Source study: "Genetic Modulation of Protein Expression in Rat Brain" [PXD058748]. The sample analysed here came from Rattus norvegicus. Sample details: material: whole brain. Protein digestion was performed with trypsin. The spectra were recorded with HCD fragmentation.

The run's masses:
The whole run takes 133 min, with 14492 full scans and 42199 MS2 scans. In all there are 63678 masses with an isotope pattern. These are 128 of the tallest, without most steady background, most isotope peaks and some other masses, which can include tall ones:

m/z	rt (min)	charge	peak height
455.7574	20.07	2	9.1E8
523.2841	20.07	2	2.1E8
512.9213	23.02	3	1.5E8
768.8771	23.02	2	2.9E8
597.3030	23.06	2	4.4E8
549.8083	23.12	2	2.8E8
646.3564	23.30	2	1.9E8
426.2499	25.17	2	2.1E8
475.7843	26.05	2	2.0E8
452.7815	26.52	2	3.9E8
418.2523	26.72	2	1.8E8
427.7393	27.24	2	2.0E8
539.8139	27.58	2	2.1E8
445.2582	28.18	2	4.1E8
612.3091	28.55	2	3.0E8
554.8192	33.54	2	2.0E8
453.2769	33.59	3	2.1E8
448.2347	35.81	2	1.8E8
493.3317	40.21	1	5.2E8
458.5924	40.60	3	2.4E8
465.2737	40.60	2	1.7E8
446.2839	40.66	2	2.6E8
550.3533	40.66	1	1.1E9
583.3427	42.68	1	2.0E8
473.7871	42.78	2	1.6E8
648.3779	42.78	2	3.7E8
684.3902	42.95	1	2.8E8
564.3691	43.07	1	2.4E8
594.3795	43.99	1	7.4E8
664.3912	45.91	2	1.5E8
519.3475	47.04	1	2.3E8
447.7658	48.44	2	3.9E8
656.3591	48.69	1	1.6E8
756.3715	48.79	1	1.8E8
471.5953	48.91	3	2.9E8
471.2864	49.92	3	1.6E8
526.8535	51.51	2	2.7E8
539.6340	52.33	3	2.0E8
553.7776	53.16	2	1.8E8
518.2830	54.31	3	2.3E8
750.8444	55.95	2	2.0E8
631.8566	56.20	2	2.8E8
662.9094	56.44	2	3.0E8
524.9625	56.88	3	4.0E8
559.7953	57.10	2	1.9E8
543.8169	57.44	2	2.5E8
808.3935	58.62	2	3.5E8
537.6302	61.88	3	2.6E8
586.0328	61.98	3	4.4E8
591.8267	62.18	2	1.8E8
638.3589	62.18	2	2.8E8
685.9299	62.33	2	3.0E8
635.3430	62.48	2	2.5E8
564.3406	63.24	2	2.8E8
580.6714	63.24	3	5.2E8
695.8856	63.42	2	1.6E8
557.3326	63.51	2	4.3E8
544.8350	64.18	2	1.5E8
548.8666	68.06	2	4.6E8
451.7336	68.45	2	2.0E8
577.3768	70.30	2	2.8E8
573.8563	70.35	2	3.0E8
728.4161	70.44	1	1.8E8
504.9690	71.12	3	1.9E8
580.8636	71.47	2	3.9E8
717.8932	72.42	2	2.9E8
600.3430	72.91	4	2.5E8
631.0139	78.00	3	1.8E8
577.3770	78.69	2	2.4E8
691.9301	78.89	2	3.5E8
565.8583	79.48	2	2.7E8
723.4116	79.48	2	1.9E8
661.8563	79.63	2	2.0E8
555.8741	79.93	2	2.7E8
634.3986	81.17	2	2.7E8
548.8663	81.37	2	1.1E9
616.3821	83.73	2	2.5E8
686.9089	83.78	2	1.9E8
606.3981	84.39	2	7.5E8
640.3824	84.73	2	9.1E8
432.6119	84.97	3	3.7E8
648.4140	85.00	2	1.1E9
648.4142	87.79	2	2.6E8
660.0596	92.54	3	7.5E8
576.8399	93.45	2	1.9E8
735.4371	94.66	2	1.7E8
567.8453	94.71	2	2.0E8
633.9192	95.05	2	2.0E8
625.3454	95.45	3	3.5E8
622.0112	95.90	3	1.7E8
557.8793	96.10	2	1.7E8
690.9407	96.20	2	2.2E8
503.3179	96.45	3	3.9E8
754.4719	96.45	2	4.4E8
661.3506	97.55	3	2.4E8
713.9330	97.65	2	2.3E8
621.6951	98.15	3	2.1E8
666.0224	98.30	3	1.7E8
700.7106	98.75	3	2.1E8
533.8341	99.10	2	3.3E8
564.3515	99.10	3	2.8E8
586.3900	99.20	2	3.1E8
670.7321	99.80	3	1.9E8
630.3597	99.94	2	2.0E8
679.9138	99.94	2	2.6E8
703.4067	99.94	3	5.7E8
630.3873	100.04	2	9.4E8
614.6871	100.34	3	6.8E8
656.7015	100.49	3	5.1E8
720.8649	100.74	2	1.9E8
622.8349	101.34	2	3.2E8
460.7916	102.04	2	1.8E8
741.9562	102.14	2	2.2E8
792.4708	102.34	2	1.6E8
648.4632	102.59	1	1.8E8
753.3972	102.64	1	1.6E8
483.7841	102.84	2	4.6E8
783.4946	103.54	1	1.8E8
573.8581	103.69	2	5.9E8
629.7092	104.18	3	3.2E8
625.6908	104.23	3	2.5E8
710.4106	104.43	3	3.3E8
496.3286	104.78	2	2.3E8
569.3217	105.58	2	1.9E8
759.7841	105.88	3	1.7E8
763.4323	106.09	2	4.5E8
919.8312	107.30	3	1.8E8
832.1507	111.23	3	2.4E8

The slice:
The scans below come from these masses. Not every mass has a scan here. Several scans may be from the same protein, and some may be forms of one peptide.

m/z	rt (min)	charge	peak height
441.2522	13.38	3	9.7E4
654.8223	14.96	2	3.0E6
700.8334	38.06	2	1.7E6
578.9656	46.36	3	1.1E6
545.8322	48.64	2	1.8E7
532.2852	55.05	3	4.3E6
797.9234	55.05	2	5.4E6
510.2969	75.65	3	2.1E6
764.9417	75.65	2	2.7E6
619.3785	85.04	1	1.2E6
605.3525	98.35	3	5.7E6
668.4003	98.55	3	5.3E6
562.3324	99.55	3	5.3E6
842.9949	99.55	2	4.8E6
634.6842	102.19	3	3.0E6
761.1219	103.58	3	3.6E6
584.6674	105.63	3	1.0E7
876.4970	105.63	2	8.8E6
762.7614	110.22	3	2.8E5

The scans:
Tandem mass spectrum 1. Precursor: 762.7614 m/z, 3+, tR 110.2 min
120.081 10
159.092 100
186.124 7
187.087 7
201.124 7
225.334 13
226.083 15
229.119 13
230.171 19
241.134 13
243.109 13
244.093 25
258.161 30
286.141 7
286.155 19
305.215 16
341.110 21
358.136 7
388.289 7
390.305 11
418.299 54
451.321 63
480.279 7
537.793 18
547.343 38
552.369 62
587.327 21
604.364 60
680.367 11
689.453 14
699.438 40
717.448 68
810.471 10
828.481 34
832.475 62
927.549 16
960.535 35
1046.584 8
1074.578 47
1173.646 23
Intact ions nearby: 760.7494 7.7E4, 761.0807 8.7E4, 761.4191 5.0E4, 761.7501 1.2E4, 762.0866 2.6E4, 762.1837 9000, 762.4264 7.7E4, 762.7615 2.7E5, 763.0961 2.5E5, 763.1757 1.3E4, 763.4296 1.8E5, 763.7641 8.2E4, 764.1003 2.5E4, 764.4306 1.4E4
Peak annotations: 120.081 imm. F, 159.092 imm. W, 201.124 internal-LD-CO, 229.119 internal-LD, 243.109 internal-QN, 244.093 internal-DQ, 258.161 internal-VW-CO, 286.141 internal-GLD, 286.155 internal-VW, 305.215 whole tag, 358.136 internal-DQN, 390.305 a1, 418.299 b1, 451.321 y1, 547.343 b2, 552.369 y2, 604.364 b3, 689.453 a4, 699.438 y3, 717.448 b4, 810.471 y4-H2O, 828.481 y4, 832.475 b5, 927.549 y5, 960.535 b6, 1046.584 a7, 1074.578 b7, 1173.646 b8
Putative peptide: (tmtpro)-IEGLDQNVWVEFTK(tmtpro)
Confidence: 99%
Source protein: Kynurenine--oxoglutarate transaminase 3 (Kyat3, Q58FK9)

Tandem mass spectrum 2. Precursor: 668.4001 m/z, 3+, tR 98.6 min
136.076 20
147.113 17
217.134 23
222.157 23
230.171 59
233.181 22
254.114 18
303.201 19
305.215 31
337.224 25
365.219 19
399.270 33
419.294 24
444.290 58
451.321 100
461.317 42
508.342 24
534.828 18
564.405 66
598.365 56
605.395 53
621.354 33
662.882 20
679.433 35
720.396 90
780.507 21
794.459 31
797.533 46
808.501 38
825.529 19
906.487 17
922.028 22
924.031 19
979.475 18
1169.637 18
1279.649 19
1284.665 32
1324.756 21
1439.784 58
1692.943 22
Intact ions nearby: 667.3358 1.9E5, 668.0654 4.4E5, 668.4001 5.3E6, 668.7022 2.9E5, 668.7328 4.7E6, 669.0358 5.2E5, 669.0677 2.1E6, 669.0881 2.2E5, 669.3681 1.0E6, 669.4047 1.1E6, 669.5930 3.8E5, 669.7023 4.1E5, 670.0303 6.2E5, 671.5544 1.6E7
Peak annotations: 305.215 whole tag, 365.219 internal-PGPL, 451.321 y1, 461.317 b1, 564.405 y2, 598.365 b3-NH3, 662.882 b10++, 679.433 y3, 720.396 b11++, 794.459 y4, 797.533 a5, 808.501 b5-NH3, 825.529 b5, 1324.756 b10, 1439.784 b11
Putative peptide: (tmtpro)-RPGPLPSSLDDLK(tmtpro)
Confidence: 99%
Source protein: Myocardin related transcription factor B (Mrtfb, A0A8I6GJE3)

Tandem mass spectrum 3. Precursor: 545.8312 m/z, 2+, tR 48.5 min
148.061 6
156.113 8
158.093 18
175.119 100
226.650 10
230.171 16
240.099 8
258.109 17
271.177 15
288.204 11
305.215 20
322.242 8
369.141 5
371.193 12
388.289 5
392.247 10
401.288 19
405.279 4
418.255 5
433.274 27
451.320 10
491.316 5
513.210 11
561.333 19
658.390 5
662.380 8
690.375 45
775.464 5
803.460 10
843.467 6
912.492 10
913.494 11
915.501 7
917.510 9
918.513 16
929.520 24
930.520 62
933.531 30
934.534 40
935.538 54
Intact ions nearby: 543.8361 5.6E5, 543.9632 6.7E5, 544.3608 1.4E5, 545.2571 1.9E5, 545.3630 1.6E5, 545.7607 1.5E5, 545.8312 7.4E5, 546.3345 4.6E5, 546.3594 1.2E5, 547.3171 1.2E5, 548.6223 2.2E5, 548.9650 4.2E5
Peak annotations: 158.093 y1-NH3, 175.119 y1, 271.177 y2-NH3, 288.204 y2, 305.215 whole tag, 371.193 internal-QEI, 401.288 y3, 405.279 a2, 433.274 b2, 561.333 b3, 658.390 y5, 662.380 a4, 690.375 b4, 775.464 a5, 803.460 b5
Putative peptide: (tmtpro)-GAQEIIR
Confidence: 95%
Source protein: Glia maturation factor beta (Gmfb, A0A8I5ZWW7)

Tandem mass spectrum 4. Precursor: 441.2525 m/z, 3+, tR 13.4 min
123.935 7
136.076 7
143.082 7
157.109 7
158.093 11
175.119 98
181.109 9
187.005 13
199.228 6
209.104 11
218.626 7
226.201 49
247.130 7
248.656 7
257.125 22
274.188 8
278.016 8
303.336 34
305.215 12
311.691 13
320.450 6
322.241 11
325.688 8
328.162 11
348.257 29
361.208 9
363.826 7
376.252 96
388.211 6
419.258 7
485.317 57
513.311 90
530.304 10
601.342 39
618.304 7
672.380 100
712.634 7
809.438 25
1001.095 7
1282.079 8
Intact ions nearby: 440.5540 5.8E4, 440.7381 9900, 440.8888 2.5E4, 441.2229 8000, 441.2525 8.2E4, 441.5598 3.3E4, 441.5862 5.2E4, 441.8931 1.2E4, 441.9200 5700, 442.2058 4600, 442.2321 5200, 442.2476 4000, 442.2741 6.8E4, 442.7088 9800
Peak annotations: 143.082 internal-AA, 157.109 y1-H2O, 158.093 y1-NH3, 175.119 y1, 181.109 internal-HA-CO, 209.104 internal-HA, 257.125 internal-AGQ, 274.188 y2, 305.215 whole tag, 325.688 b3++, 328.162 internal-AAGQ, 348.257 a1, 361.208 b4++, 376.252 b1, 485.317 a2, 513.311 b2, 530.304 y5, 601.342 y6, 672.380 y7, 809.438 y8
Putative peptide: (tmtpro)-AHHAAGQAVR
Confidence: 99%
Source protein: CLIP-associating protein 2 (Clasp2, Q99JD4)

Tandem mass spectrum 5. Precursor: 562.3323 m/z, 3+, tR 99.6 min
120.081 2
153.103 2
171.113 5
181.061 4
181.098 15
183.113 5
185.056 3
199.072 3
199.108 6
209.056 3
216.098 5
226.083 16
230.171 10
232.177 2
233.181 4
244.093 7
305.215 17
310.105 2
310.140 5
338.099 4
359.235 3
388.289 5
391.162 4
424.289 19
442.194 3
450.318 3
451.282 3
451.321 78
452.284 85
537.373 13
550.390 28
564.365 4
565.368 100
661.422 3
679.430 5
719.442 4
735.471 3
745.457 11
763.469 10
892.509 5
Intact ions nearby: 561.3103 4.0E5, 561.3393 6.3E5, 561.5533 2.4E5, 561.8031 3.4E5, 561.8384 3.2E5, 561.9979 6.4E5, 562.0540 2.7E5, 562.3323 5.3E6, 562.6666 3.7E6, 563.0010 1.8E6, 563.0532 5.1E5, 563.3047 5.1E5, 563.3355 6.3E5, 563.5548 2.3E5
Peak annotations: 120.081 imm. F, 171.113 internal-PT-CO, 181.098 internal-PT-H2O, 199.108 internal-PT, 216.098 internal-EN-CO, 226.083 internal-EN-H2O, 244.093 internal-EN, 305.215 whole tag, 424.289 a1, 442.194 internal-PTEN, 451.321 y1, 452.284 b1, 537.373 a2, 550.390 y2, 565.368 b2, 661.422 y3-H2O, 679.430 y3, 735.471 a4, 745.457 b4-H2O, 763.469 b4, 892.509 b5
Putative peptide: (tmtpro)-FLPTENEVK(tmtpro)
Confidence: 99%
Source protein: Formin-like 2 (Fmnl2, A0ABK0LBX3)

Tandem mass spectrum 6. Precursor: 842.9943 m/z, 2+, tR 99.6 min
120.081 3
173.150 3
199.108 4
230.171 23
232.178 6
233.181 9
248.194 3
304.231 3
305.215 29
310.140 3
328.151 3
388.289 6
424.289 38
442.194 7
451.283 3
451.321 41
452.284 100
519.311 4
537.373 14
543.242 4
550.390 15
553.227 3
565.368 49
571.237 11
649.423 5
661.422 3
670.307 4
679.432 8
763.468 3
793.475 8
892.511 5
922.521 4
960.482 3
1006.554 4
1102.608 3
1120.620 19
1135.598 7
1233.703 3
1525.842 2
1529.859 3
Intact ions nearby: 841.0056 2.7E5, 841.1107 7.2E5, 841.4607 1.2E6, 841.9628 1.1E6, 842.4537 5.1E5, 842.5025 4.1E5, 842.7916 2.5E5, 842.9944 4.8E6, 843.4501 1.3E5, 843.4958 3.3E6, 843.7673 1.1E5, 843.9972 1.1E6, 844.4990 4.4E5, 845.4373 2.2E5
The same neutral mass as scan 5, in a different charge state and at about the same time. The peaks in common include that scan's b1, b2, b4, b5, y1, y2 and y3.
Peak annotations: 120.081 imm. F, 199.108 internal-PT, 305.215 whole tag, 310.140 internal-PTE-H2O, 328.151 internal-PTE, 424.289 a1, 442.194 internal-PTEN, 451.321 y1, 452.284 b1, 537.373 a2, 550.390 y2, 565.368 b2, 571.237 internal-PTENE, 661.422 y3-H2O, 670.307 internal-PTENEV, 679.432 y3, 763.468 b4, 793.475 y4, 892.511 b5, 922.521 y5, 1006.554 b6, 1102.608 y7-H2O, 1120.620 y7, 1135.598 b7, 1233.703 y8
Putative peptide: (tmtpro)-FLPTENEVK(tmtpro)
Confidence: 99%
Source protein: Formin-like 2 (Fmnl2, A0ABK0LBX3)

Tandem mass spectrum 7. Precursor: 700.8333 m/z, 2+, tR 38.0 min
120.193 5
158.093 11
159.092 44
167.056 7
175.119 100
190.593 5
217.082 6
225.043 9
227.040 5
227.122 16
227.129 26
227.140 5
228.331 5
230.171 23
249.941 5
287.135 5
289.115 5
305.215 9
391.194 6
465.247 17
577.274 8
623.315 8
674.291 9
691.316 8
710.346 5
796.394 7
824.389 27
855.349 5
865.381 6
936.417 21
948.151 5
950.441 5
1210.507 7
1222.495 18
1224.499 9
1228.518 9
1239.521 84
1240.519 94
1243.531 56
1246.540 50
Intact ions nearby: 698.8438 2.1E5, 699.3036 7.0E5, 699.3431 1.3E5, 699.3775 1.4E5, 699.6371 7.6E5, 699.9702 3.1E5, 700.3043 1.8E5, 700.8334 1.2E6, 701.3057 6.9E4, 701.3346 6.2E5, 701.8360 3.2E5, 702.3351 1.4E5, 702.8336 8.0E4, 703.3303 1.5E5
Peak annotations: 158.093 y1-NH3, 159.092 imm. W, 175.119 y1, 287.135 y2-NH3, 289.115 internal-SSN, 305.215 whole tag, 391.194 y3, 465.247 b1, 577.274 y4, 623.315 b3, 674.291 y5-NH3, 691.316 y5, 710.346 b4, 796.394 a5, 824.389 b5, 865.381 y7, 936.417 y8
Putative peptide: (tmtpro)-C(cam)ASSNWSER
Confidence: 99%
Source protein: CLIP-associating protein 2 (Clasp2, Q99JD4)

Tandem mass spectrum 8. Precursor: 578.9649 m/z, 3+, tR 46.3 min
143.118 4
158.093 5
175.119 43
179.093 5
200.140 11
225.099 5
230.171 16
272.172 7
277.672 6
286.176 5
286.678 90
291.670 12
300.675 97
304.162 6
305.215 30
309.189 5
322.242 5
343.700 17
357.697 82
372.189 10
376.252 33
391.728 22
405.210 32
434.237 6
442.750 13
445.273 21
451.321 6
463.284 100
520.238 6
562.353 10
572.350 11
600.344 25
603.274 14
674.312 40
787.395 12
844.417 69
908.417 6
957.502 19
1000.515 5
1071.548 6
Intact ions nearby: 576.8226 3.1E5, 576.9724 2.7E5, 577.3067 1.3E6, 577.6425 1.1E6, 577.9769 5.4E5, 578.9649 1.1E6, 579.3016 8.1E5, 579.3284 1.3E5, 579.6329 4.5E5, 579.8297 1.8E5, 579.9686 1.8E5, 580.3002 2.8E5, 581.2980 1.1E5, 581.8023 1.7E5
Peak annotations: 158.093 y1-NH3, 175.119 y1, 225.099 internal-SH, 291.670 b3-H2O++, 300.675 b3++, 304.162 y2, 305.215 whole tag, 357.697 b4++, 376.252 b1, 405.210 y3, 434.237 b6-NH3++, 442.750 b6++, 445.273 b2-H2O, 463.284 b2, 520.238 y4, 572.350 a3, 600.344 b3, 603.274 y5-CH4SO, 674.312 y6-CH4SO, 787.395 y7-CH4SO, 844.417 y8-CH4SO, 908.417 y8, 957.502 y9-CH4SO, 1071.548 y10-CH4SO
Putative peptide: (tmtpro)-ASHNIGIAM(ox)DTER
Confidence: 99%
Source protein: Dihydrolipoamide acetyltransferase component of pyruvate dehydrogenase complex (Dbt, F7EMY8)

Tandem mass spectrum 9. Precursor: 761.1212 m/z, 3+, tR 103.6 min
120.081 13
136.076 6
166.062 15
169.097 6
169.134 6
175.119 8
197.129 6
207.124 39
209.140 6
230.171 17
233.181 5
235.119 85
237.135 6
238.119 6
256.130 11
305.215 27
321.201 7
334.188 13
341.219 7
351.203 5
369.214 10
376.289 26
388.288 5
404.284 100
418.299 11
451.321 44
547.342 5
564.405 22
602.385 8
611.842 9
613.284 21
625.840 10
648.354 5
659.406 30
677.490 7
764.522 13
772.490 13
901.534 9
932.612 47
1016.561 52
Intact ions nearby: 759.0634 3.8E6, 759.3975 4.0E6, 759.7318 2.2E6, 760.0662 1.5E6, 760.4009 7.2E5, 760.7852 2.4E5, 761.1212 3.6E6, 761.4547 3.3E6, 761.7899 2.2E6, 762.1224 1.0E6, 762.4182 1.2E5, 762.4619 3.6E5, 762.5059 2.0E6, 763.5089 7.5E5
Peak annotations: 169.097 internal-PA, 169.134 internal-VP-CO, 197.129 internal-VP, 207.124 internal-PH-CO, 209.140 internal-HV-CO, 235.119 internal-PH, 237.135 internal-HV, 238.119 internal-PTG-H2O, 256.130 internal-PTG, 305.215 whole tag, 334.188 internal-PHV, 369.214 internal-PTGL, 376.289 a1, 404.284 b1, 451.321 y1, 564.405 y2, 602.385 b3, 613.284 internal-PTGLED, 625.840 b9++, 659.406 b4, 677.490 y3, 764.522 y4, 772.490 b5, 901.534 b6, 932.612 y6, 1016.561 b7
Putative peptide: (tmtpro)-VPTGLEDPHVPASLLK(tmtpro)
Confidence: 99%
Source protein: Rho GTPase-activating protein 39 (Arhgap39, A6HSD4)

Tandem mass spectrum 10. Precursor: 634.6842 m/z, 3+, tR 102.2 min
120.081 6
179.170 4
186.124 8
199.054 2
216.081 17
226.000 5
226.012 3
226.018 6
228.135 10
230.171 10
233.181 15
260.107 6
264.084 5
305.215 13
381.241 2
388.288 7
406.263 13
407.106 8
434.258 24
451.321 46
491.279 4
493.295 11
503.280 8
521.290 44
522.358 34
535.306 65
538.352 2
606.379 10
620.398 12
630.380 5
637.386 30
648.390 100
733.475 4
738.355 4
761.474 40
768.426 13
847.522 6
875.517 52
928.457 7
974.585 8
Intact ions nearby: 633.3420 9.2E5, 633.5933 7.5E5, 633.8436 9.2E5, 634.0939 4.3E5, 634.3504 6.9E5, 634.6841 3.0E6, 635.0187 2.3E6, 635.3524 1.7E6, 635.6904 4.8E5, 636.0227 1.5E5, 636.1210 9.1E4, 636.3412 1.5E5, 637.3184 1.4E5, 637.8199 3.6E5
Peak annotations: 228.135 internal-LN, 260.107 internal-VC(cam), 305.215 whole tag, 406.263 b1, 407.106 internal-C(cam)MD, 451.321 y1, 522.358 y2, 535.306 b2, 620.398 a3, 630.380 b3-H2O, 637.386 y3, 648.390 b3, 733.475 a4, 761.474 b4, 768.426 y4, 847.522 a5, 875.517 b5, 928.457 y5, 974.585 b6
Putative peptide: (tmtpro)-TELLNVC(cam)MDAK(tmtpro)
Confidence: 99%
Source protein: Folate receptor 1 (Adult), isoform CRA_b (Folr1, A6I6X2)

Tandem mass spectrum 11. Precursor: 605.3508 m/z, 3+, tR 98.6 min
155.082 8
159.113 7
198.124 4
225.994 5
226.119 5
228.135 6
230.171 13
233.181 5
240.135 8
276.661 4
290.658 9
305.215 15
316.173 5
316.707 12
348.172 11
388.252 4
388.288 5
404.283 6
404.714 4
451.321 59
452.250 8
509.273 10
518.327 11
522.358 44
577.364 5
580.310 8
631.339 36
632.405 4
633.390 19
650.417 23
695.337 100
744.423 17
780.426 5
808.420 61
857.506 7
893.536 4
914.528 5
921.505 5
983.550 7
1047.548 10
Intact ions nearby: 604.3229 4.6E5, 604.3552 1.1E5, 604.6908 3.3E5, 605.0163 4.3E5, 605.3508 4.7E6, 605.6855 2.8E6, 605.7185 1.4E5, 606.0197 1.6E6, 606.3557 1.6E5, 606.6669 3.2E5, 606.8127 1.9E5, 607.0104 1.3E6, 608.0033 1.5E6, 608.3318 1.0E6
Peak annotations: 228.135 internal-VQ, 305.215 whole tag, 451.321 y1, 452.250 b1, 509.273 b2, 522.358 y2, 580.310 b3, 631.339 b4-CH4SO, 632.405 y3-H2O, 633.390 y3-NH3, 650.417 y3, 695.337 b4, 744.423 b5-CH4SO, 780.426 a5, 808.420 b5, 857.506 b6-CH4SO, 893.536 y6, 914.528 b7-CH4SO, 921.505 b6, 1047.548 b8-H2O
Putative peptide: (tmtpro)-M(ox)GADLLGSVQAK(tmtpro)
Confidence: 99%
Source protein: CLIP-associating protein 2 (Clasp2, Q99JD4)

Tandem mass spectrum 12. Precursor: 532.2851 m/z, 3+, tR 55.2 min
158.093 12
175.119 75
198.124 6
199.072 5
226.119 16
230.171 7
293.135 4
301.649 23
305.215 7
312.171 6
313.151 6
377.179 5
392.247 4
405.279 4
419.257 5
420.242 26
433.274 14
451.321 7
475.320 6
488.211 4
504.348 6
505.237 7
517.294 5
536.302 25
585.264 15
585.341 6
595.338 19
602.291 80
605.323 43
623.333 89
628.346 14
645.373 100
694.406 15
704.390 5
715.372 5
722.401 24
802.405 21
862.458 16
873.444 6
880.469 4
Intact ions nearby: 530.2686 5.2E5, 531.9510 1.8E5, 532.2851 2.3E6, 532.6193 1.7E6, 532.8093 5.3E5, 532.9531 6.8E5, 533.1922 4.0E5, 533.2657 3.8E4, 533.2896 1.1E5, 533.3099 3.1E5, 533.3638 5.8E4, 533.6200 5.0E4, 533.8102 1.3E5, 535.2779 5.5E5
Peak annotations: 158.093 y1-NH3, 175.119 y1, 198.124 internal-PQ-CO, 226.119 internal-PQ, 293.135 y5-NH3++, 301.649 y5++, 305.215 whole tag, 313.151 internal-PQS, 377.179 y3, 392.247 b1, 488.211 y4-NH3, 505.237 y4, 536.302 b3, 585.264 y5-NH3, 595.338 a4, 602.291 y5, 605.323 b4-H2O, 623.333 b4, 694.406 a5, 704.390 b5-H2O, 715.372 y6, 722.401 b5, 802.405 y7, 862.458 b7-H2O, 873.444 y8, 880.469 b7
Putative peptide: (tmtpro)-SSGSVASLPQSDR
Confidence: 99%
Source protein: CLIP-associating protein 2 (Clasp2, Q99JD4)

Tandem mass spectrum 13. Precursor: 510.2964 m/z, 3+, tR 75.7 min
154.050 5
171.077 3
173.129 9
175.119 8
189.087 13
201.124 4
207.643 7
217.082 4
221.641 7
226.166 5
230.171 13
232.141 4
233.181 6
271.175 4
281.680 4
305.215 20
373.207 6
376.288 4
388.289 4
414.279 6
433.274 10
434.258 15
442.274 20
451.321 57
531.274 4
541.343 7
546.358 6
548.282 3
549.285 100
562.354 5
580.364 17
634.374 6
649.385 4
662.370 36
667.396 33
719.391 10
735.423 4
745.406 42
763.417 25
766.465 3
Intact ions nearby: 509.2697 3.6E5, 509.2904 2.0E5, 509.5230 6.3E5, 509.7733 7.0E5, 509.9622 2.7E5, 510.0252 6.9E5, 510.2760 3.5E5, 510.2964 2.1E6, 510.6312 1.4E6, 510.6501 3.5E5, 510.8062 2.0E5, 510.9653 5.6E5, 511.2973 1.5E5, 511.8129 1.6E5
Peak annotations: 173.129 internal-TV-CO, 189.087 internal-SE-CO, 201.124 internal-TV, 217.082 internal-SE, 226.166 y1++, 281.680 y2-H2O++, 305.215 whole tag, 434.258 b1, 451.321 y1, 531.274 b2-H2O, 549.285 b2, 562.354 y2-H2O, 580.364 y2, 634.374 a3, 649.385 y3-H2O, 662.370 b3, 667.396 y3, 735.423 a4, 745.406 b4-H2O, 763.417 b4, 766.465 y4
Putative peptide: (tmtpro)-EDLTVSEK(tmtpro)
Confidence: 99%
Source protein: GRAM domain containing 4 (Gramd4, A0ABK0L2H7)

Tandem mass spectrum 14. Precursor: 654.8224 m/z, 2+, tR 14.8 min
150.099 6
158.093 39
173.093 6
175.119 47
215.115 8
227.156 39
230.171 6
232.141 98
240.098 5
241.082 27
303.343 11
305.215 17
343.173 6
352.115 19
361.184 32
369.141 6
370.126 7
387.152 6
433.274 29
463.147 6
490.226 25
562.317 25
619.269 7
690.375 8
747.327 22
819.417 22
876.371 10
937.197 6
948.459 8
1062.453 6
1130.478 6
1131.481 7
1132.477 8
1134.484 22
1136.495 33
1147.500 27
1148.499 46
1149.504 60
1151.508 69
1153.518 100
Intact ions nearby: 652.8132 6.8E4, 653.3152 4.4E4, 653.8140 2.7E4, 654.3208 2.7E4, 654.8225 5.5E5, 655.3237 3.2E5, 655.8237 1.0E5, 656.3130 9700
Peak annotations: 158.093 y1-NH3, 175.119 y1, 215.115 y2-NH3, 232.141 y2, 305.215 whole tag, 343.173 y3-H2O, 361.184 y3, 369.141 internal-EQE-H2O, 387.152 internal-EQE, 433.274 b1, 490.226 y4, 562.317 b2, 619.269 y5, 690.375 b3, 747.327 y6, 819.417 b4, 876.371 y7, 948.459 b5
Putative peptide: (tmtpro)-QEQEEEGR
Confidence: 99%
Source protein: Cytosolic acyl coenzyme A thioester hydrolase (Acot7, Q64559)

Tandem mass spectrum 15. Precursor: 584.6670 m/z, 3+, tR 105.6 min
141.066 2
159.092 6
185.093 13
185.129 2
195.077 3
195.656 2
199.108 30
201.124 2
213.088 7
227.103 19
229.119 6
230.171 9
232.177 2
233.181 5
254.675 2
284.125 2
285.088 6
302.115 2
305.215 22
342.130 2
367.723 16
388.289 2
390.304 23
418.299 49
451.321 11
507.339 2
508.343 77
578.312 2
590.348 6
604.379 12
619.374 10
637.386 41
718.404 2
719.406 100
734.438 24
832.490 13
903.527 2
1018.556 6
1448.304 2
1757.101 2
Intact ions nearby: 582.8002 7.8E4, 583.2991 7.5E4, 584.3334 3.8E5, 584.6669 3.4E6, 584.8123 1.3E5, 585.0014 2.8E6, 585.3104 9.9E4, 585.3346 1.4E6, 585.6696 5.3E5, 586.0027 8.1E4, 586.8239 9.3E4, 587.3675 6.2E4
Peak annotations: 159.092 imm. W, 185.093 internal-DP-CO, 185.129 internal-LA, 199.108 internal-PE-CO, 201.124 internal-DL-CO, 213.088 internal-DP, 227.103 internal-PE, 229.119 internal-DL, 254.675 y2++, 284.125 internal-ADP, 302.115 internal-WD, 305.215 whole tag, 342.130 internal-DPE, 367.723 y4++, 390.304 a1, 418.299 b1, 451.321 y1, 508.343 y2, 604.379 b2, 619.374 y3-H2O, 637.386 y3, 719.406 b3, 734.438 y4, 832.490 b4, 903.527 b5, 1018.556 b6
Putative peptide: (tmtpro)-IWDLADPEGK(tmtpro)
Confidence: 99%
Source protein: Epidermal growth factor receptor substrate 15-like 1 (Eps15l1, A0A8I6A726)

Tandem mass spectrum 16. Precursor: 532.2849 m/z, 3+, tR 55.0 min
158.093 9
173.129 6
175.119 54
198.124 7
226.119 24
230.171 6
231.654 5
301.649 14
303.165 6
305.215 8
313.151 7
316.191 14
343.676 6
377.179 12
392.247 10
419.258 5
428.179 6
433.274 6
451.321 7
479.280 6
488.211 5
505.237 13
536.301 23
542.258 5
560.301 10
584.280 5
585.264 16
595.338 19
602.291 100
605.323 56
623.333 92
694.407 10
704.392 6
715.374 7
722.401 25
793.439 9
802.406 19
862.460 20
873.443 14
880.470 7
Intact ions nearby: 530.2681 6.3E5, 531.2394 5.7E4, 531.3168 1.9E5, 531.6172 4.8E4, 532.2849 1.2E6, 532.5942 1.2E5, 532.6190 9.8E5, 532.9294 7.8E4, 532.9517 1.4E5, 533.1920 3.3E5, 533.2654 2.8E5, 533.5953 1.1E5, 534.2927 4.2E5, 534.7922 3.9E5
The same precursor as scan 12 and at about the same time. The peaks in common include that scan's y1, y3, y4, y5, y5++, y6, y7 and y8.
Peak annotations: 158.093 y1-NH3, 175.119 y1, 198.124 internal-PQ-CO, 226.119 internal-PQ, 301.649 y5++, 305.215 whole tag, 313.151 internal-PQS, 377.179 y3, 392.247 b1, 428.179 internal-PQSD, 479.280 b2, 488.211 y4-NH3, 505.237 y4, 536.301 b3, 584.280 y5-H2O, 585.264 y5-NH3, 595.338 a4, 602.291 y5, 605.323 b4-H2O, 623.333 b4, 694.407 a5, 704.392 b5-H2O, 715.374 y6, 722.401 b5, 793.439 b6, 802.406 y7, 862.460 b7-H2O, 873.443 y8, 880.470 b7
Putative peptide: (tmtpro)-SSGSVASLPQSDR
Confidence: 99%
Source protein: CLIP-associating protein 2 (Clasp2, Q99JD4)

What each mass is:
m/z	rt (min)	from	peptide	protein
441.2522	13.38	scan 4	(tmtpro)-AHHAAGQAVR	Clasp2
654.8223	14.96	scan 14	(tmtpro)-QEQEEEGR	Acot7
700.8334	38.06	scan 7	(tmtpro)-C(cam)ASSNWSER	Clasp2
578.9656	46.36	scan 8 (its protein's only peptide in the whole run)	(tmtpro)-ASHNIGIAM(ox)DTER	Dbt (rests on one peptide)
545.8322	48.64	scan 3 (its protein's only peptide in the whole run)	(tmtpro)-GAQEIIR	Gmfb (rests on one peptide)
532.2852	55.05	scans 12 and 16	(tmtpro)-SSGSVASLPQSDR	Clasp2
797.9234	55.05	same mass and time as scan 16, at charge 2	(tmtpro)-SSGSVASLPQSDR	Clasp2
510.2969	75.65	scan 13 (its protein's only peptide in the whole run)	(tmtpro)-EDLTVSEK(tmtpro)	Gramd4 (rests on one peptide)
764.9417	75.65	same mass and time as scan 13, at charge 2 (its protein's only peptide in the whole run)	(tmtpro)-EDLTVSEK(tmtpro)	Gramd4 (rests on one peptide)
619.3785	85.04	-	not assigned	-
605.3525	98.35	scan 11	(tmtpro)-M(ox)GADLLGSVQAK(tmtpro)	Clasp2
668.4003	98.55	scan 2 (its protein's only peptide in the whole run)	(tmtpro)-RPGPLPSSLDDLK(tmtpro)	Mrtfb (rests on one peptide)
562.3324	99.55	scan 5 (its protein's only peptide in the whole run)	(tmtpro)-FLPTENEVK(tmtpro)	Fmnl2 (rests on one peptide)
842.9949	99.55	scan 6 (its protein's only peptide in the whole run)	(tmtpro)-FLPTENEVK(tmtpro)	Fmnl2 (rests on one peptide)
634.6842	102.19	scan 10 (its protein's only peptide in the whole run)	(tmtpro)-TELLNVC(cam)MDAK(tmtpro)	Folr1 (rests on one peptide)
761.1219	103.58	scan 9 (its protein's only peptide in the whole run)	(tmtpro)-VPTGLEDPHVPASLLK(tmtpro)	Arhgap39 (rests on one peptide)
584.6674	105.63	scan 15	(tmtpro)-IWDLADPEGK(tmtpro)	Eps15l1
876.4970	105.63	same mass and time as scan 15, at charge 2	(tmtpro)-IWDLADPEGK(tmtpro)	Eps15l1
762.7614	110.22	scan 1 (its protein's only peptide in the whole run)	(tmtpro)-IEGLDQNVWVEFTK(tmtpro)	Kyat3 (rests on one peptide)

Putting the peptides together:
- Scans 4, 7, 11, 12 and 16: 4 peptides of CLIP-associating protein 2 (Clasp2, Q99JD4). These scans cover residues 316-328, 388-397, 655-663 and 737-748 of its 1286 residues.